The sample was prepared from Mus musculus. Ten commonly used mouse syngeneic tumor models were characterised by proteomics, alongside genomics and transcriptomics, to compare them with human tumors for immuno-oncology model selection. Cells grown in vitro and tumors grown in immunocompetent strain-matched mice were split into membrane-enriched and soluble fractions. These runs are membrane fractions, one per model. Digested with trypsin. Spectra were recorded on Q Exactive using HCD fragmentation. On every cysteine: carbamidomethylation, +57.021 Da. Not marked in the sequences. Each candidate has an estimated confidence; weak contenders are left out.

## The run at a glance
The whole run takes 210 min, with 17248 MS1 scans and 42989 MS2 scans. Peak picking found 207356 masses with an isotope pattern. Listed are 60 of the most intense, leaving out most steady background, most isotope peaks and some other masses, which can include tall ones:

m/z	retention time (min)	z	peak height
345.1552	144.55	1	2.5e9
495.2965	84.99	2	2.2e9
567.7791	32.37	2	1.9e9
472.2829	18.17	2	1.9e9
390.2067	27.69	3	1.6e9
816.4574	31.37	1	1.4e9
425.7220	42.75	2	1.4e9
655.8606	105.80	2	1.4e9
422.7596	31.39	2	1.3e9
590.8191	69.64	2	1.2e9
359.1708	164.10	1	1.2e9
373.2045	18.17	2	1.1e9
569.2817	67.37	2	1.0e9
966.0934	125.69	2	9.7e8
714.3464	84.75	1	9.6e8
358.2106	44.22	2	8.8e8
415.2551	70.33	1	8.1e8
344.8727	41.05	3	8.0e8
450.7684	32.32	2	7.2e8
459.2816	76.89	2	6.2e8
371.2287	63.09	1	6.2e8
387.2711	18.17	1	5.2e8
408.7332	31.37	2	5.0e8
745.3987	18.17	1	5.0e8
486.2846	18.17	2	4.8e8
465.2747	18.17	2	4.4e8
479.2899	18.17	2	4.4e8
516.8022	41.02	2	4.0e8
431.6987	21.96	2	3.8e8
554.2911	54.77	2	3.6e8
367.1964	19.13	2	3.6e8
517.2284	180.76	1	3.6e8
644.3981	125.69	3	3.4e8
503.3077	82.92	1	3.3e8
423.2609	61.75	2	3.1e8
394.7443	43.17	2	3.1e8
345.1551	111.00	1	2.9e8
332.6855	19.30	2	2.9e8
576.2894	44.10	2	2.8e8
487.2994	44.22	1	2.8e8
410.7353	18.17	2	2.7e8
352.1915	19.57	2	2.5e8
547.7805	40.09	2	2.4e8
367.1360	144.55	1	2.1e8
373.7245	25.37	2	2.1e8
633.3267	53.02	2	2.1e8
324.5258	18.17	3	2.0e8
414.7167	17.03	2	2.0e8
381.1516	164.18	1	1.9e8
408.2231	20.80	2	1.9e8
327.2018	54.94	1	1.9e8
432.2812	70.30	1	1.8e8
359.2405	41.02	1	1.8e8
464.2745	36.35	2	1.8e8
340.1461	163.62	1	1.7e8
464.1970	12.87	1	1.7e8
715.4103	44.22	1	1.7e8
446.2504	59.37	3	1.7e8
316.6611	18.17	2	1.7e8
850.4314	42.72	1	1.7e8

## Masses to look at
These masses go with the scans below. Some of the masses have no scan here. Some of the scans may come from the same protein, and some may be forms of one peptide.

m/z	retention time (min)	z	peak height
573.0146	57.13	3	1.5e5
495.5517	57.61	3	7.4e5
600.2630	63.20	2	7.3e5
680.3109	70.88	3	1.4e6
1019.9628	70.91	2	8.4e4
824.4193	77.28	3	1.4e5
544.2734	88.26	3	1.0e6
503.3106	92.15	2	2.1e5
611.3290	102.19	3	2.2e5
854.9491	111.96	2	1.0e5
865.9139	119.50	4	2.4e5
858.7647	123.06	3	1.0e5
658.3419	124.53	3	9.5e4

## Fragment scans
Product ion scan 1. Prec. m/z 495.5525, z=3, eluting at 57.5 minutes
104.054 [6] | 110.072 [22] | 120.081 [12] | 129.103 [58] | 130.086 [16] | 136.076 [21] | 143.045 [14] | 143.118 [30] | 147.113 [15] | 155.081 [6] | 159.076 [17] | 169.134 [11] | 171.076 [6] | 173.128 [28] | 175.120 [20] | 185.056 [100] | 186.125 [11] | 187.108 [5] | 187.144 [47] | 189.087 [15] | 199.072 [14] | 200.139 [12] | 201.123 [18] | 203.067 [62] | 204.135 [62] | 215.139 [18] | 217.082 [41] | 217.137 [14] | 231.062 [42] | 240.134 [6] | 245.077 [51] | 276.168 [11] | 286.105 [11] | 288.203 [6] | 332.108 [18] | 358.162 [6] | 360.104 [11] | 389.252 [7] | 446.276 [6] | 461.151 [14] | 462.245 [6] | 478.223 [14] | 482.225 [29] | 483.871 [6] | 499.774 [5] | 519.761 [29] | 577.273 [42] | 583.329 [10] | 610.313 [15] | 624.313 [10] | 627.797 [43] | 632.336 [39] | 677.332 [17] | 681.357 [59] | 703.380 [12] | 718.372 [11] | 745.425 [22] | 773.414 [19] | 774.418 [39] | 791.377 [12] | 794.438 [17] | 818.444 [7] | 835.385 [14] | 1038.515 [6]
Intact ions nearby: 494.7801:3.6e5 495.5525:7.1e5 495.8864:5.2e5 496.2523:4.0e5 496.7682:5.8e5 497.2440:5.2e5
Top hit: DDTDDEIAKYDGK
Estimated confidence: 99%
Protein: Calnexin (Canx, P35564)
Fragment annotation:
m/z 129.10: y1-H2O
m/z 130.09: y1-NH3
m/z 136.08: imm Y
m/z 147.11: y1
m/z 186.13: y2-H2O
m/z 187.11: y2-NH3
m/z 203.07: a2
m/z 204.14: y2
m/z 231.06: b2
m/z 332.11: b3
m/z 358.16: internal DEI
m/z 360.10: internal DDE
m/z 461.15: internal TDDE
m/z 462.25: y8²⁺
m/z 482.23: y4
m/z 519.76: y9²⁺
m/z 577.27: y10²⁺
m/z 627.80: y11²⁺
m/z 681.36: y6
m/z 794.44: y7
m/z 1038.52: y9

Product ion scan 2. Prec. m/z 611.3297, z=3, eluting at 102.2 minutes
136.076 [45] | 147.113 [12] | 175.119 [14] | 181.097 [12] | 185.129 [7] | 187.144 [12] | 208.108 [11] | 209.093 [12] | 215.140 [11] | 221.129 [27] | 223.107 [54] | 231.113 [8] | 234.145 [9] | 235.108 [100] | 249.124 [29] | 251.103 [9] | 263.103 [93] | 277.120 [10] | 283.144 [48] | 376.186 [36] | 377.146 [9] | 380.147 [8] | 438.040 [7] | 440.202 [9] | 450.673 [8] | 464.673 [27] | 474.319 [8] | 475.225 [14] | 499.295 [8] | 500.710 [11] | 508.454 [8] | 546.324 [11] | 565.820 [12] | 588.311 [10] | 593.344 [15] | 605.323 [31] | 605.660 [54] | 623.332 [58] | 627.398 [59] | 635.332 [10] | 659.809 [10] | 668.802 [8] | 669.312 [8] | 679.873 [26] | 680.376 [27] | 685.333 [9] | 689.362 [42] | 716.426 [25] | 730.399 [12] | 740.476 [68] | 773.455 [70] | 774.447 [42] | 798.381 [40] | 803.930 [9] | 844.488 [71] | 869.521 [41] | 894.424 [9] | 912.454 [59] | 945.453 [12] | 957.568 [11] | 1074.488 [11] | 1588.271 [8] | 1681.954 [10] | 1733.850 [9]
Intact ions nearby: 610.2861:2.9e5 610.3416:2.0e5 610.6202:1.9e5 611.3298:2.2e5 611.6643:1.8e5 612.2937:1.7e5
Top hit: QPFTIDNFEIGRPLGK
Estimated confidence: 99%
Protein: Aurora kinase B (Aurkb, O70126)
Fragment annotation:
m/z 147.11: y1
m/z 208.11: b2-H2O
m/z 209.09: b2-NH3
m/z 377.15: internal DNF
m/z 565.82: y10²⁺
m/z 605.32: prec-H2O³⁺
m/z 605.66: prec-NH3³⁺
m/z 623.33: y11²⁺
m/z 627.40: y6
m/z 679.87: y12²⁺
m/z 680.38: y12²⁺ iso1
m/z 730.40: y13²⁺
m/z 740.48: y7
m/z 798.38: b7-H2O
m/z 803.93: y14²⁺
m/z 869.52: y8
m/z 945.45: b8-H2O
m/z 1074.49: b9-H2O

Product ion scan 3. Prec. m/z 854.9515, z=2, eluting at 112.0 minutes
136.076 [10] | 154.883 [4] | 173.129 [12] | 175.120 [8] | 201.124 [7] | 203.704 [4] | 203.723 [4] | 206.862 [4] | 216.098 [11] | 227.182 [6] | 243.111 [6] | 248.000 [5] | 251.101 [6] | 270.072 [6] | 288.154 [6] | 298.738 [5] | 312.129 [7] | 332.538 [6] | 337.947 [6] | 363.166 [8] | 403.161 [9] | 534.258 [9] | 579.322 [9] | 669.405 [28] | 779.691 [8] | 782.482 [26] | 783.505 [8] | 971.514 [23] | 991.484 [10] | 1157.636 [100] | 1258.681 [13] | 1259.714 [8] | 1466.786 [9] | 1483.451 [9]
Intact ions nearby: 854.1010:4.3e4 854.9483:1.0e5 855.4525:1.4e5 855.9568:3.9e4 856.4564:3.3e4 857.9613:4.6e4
Top hit: SISYTPYDLPGNLLR
Estimated confidence: 99%
Protein: Leucine-rich repeat-containing protein 58 (Lrrc58, Q3UGP9)
Fragment annotation:
m/z 136.08: imm Y
m/z 173.13: a2
m/z 175.12: y1
m/z 201.12: b2
m/z 251.10: internal SY
m/z 288.15: b3
m/z 534.26: b5-H2O
m/z 579.32: y10²⁺
m/z 669.41: y6
m/z 782.48: y7
m/z 1157.64: y10
m/z 1258.68: y11

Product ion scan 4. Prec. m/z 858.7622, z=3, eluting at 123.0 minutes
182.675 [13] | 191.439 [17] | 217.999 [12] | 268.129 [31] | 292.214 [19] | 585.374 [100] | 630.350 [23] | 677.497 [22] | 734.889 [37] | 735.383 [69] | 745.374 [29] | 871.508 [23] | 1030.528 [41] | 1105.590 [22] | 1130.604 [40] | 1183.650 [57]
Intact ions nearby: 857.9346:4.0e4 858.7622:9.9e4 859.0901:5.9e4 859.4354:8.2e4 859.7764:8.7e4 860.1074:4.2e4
Top hit: FLQTEDSWVPTSPDTGLDPLTVR
Estimated confidence: 60%
Other contenders: something unlisted (prob. 40%)
Protein: Ribonuclease P protein subunit p25-like protein (Rpp25l, Q99JH1), if the peptide is right
Fragment annotation:
m/z 585.37: y5
m/z 734.89: y14²⁺
m/z 1183.65: y11

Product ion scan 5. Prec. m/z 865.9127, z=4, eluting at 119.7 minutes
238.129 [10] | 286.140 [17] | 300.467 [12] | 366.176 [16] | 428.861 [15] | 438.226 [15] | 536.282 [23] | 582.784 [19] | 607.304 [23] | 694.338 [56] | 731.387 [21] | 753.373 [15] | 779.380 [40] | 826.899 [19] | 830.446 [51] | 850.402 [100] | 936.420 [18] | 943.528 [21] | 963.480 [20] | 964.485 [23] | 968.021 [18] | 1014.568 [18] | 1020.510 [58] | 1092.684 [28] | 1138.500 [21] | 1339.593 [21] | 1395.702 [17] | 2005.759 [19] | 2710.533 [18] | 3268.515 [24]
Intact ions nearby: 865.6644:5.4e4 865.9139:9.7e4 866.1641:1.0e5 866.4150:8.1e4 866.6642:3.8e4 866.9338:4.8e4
Top hit: unidentified

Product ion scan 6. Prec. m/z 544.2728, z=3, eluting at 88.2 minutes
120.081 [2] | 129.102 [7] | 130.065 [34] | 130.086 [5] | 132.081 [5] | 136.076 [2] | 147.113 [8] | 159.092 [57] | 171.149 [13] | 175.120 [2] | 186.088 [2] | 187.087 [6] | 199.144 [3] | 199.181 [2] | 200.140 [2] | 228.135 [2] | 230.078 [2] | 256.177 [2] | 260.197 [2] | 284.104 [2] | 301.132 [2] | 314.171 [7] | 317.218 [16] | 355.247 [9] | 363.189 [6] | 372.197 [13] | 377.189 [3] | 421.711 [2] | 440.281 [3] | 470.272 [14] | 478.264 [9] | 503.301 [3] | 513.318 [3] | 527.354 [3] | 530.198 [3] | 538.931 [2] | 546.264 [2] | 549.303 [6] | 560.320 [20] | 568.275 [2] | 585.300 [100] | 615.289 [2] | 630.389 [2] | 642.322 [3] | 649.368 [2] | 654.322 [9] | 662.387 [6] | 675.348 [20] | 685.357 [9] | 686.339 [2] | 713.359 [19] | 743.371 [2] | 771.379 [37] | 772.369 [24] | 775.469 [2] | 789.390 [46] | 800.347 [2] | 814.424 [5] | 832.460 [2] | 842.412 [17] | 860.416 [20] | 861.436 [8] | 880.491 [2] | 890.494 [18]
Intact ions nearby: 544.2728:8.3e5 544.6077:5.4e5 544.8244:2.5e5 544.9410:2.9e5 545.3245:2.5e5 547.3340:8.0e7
Top hit: RVVDDWANDGWGLK
Estimated confidence: 99%
Protein: Calnexin (Canx, P35564)
Fragment annotation:
m/z 120.08: b2-NH3²⁺
m/z 129.10: y1-H2O
m/z 130.09: y1-NH3
m/z 147.11: y1
m/z 159.09: imm W
m/z 186.09: internal AN
m/z 230.08: internal ND
m/z 256.18: b2
m/z 260.20: y2
m/z 301.13: internal GWG
m/z 317.22: y3
m/z 355.25: b3
m/z 377.19: b6-H2O²⁺
m/z 421.71: b7²⁺
m/z 470.27: b4
m/z 503.30: y4
m/z 560.32: y5
m/z 568.28: b5-NH3
m/z 585.30: b5
m/z 675.35: y6
m/z 771.38: b6
m/z 772.37: y7-NH3
m/z 789.39: y7
m/z 814.42: a7
m/z 842.41: b7
Looks chimeric with: VVDLLAPYAK (2+, m/z 544.82): b2 199.14, b3 314.17, y4 478.26, y5 549.30, y6 662.39, y7 775.47, y8 890.49

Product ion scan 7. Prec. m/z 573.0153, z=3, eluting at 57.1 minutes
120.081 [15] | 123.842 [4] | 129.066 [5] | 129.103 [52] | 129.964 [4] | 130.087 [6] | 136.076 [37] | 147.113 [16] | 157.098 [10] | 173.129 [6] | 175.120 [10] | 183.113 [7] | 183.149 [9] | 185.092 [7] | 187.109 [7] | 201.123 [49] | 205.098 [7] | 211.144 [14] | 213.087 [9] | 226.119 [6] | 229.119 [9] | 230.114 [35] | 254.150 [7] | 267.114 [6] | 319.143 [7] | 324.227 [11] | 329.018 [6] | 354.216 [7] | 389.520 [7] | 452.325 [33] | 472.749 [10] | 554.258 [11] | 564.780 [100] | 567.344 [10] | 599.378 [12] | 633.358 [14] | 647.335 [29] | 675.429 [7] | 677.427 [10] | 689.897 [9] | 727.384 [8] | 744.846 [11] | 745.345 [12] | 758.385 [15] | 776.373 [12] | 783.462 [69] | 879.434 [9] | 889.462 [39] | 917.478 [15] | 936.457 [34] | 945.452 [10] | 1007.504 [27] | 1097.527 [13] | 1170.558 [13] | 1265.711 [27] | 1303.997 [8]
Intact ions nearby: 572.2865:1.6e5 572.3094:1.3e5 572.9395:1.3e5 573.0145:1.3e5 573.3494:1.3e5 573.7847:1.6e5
Top hit: KPIIPQKEPSPLLEK
Estimated confidence: 90%
Protein: Protein polybromo-1 (Pbrm1, Q8BSQ9)
Fragment annotation:
m/z 129.10: y1-H2O
m/z 130.09: y1-NH3
m/z 147.11: y1
m/z 324.23: internal PII
m/z 354.22: internal PQK
m/z 452.33: b4
m/z 567.34: prec-NH3³⁺
m/z 599.38: y5
m/z 633.36: y11²⁺
m/z 689.90: y12²⁺
m/z 783.46: y7
m/z 1265.71: y11

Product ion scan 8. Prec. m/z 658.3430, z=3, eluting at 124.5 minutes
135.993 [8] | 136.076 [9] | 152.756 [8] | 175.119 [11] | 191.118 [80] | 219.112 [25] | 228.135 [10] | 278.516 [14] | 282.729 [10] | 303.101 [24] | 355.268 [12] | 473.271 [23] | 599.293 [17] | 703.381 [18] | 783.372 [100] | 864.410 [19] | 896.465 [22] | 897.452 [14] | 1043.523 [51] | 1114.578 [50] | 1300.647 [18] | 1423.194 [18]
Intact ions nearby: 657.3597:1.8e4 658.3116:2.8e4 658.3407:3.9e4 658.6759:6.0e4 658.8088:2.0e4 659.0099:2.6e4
Top hit: AFLGGLNWAFIGVDEAHR
Estimated confidence: 90%
Protein: Chromodomain-helicase-DNA-binding protein 1 (Chd1, P40201)
Fragment annotation:
m/z 175.12: y1
m/z 191.12: a2
m/z 219.11: b2
m/z 228.14: internal LN
m/z 783.37: y7
m/z 896.47: y8
m/z 1043.52: y9
m/z 1114.58: y10
m/z 1300.65: y11

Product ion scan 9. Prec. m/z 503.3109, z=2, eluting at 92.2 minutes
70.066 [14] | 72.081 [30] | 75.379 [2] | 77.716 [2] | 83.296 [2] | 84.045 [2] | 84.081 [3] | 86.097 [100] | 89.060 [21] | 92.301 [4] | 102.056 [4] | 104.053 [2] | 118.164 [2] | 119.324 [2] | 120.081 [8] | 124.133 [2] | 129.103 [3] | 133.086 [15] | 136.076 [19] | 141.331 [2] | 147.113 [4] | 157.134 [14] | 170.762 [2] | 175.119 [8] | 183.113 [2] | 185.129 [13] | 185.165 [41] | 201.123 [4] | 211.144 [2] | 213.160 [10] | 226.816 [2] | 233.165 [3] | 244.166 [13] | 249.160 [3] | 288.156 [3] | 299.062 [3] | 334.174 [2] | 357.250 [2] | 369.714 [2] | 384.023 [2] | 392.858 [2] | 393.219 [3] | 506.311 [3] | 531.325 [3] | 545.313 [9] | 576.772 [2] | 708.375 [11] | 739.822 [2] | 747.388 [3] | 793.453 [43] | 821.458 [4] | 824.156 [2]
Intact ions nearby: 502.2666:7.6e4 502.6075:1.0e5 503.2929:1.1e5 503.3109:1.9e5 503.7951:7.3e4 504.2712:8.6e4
Top hit: no peptide assigned

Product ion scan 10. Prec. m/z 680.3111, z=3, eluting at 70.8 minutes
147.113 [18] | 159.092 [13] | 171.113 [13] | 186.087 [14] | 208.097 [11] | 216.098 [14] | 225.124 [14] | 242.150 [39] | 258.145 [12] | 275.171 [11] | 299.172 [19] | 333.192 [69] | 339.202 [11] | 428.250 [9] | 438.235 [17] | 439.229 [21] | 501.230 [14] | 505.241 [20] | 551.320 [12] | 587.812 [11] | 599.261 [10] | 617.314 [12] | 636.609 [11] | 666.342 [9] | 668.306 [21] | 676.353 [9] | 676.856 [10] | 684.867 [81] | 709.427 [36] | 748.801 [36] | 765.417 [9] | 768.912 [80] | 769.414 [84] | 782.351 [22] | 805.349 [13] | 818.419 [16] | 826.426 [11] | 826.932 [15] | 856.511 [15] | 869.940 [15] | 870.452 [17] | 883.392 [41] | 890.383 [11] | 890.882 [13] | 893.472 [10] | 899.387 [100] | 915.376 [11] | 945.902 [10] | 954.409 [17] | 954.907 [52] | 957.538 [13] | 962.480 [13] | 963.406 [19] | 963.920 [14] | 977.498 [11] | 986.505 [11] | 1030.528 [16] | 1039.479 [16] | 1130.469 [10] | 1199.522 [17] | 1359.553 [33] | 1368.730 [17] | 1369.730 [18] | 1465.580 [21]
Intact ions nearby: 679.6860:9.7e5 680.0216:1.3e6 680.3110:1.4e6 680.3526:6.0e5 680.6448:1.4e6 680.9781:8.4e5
Top hit: IQSTLHCCGVTNYGDWK
Estimated confidence: 99%
Protein: Tetraspanin-6 (Tspan6, O70401)
Fragment annotation:
m/z 147.11: y1
m/z 159.09: imm W
m/z 216.10: y3-NH3²⁺
m/z 225.12: b2-NH3
m/z 242.15: b2
m/z 258.15: internal GVT
m/z 333.19: y2
m/z 439.23: internal STLH
m/z 505.24: y4
m/z 668.31: y5
m/z 748.80: y12²⁺
m/z 782.35: y6
m/z 805.35: y13²⁺
m/z 883.39: y7
m/z 890.38: y15-H2O²⁺
m/z 890.88: y15-NH3²⁺
m/z 899.39: y15²⁺
m/z 954.41: y16-H2O²⁺
m/z 954.91: y16-NH3²⁺
m/z 963.41: y16²⁺
m/z 1039.48: y9
m/z 1199.52: y10
m/z 1359.55: y11

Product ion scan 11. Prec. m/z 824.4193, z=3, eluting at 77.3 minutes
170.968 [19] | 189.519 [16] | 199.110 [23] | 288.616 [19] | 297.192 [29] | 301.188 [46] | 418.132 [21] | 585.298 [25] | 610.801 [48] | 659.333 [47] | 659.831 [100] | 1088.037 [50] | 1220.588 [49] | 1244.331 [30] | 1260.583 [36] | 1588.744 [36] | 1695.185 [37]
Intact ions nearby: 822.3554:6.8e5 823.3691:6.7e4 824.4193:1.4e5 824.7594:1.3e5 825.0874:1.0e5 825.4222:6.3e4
Top hit: TPVTSTPAKPSSPPPEFSFNTPGK
Estimated confidence: 60%
Other contenders: something unlisted (prob. 40%)
Protein: Zinc transporter 6 (Slc30a6, Q8BJM5), if the peptide is right
Fragment annotation:
m/z 199.11: b2
m/z 297.19: internal PAK
m/z 301.19: y3
m/z 610.80: y11²⁺
m/z 659.33: y12²⁺
m/z 1220.59: y11
m/z 1588.74: y15

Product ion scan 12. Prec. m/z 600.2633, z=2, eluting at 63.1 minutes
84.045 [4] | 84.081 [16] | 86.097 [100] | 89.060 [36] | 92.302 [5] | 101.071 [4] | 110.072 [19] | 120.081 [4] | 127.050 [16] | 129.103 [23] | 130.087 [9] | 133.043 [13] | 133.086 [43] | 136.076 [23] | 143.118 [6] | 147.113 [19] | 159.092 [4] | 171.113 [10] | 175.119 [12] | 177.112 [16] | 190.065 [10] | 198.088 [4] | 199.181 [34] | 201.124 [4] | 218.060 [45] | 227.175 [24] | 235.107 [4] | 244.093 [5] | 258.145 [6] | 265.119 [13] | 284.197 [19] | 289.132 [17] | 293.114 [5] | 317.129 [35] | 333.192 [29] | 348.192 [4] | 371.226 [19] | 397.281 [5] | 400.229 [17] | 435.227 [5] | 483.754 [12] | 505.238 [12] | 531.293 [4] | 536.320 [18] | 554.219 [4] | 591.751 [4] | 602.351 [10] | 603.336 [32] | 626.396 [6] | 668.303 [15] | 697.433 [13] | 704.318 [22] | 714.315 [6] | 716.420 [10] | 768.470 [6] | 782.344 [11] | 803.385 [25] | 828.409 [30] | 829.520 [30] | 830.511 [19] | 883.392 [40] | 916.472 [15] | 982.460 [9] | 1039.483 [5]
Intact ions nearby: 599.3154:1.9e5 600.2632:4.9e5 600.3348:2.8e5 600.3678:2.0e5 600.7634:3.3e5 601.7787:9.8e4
Relative to scan 10, the neutral mass is about 839.40 Da lighter. Shared peaks include that scan's y1, y2, y4, y5, y6, y7 and y9.
Top hit: CGVTNYGDWK
Estimated confidence: 99%
Protein: Tetraspanin-6 (Tspan6, O70401)
Fragment annotation:
m/z 84.08: imm K-NH3
m/z 129.10: y1-H2O
m/z 130.09: y1-NH3
m/z 133.04: a1
m/z 136.08: imm Y
m/z 147.11: y1
m/z 159.09: imm W
m/z 190.07: a2
m/z 218.06: b2
m/z 258.15: internal GVT
m/z 289.13: a3
m/z 317.13: b3
m/z 333.19: y2
m/z 505.24: y4
m/z 591.75: prec-NH3²⁺
m/z 668.30: y5
m/z 782.34: y6
m/z 883.39: y7
m/z 982.46: y8
m/z 1039.48: y9

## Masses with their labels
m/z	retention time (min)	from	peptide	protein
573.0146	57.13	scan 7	KPIIPQKEPSPLLEK	Pbrm1
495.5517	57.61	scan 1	DDTDDEIAKYDGK	Canx
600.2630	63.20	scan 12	CGVTNYGDWK	Tspan6
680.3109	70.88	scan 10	IQSTLHCCGVTNYGDWK	Tspan6
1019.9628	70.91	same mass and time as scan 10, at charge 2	IQSTLHCCGVTNYGDWK	Tspan6
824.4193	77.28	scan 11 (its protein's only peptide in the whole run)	TPVTSTPAKPSSPPPEFSFNTPGK (uncertain)	Slc30a6, if the peptide is right (rests on one peptide)
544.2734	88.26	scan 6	RVVDDWANDGWGLK	Canx
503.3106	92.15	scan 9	unlabelled	-
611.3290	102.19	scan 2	QPFTIDNFEIGRPLGK	Aurkb
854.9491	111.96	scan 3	SISYTPYDLPGNLLR	Lrrc58
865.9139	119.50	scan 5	unlabelled	-
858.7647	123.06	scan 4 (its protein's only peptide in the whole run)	FLQTEDSWVPTSPDTGLDPLTVR (uncertain)	Rpp25l, if the peptide is right (rests on one peptide)
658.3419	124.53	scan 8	AFLGGLNWAFIGVDEAHR	Chd1

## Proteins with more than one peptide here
- Scans 1 and 6: 2 peptides of Calnexin (Canx, P35564). These scans cover residues 92-104 and 446-459 of its 591 residues.
- Scans 10 and 12: 2 peptides of Tetraspanin-6 (Tspan6, O70401). These scans cover residues 147-163 of its 245 residues.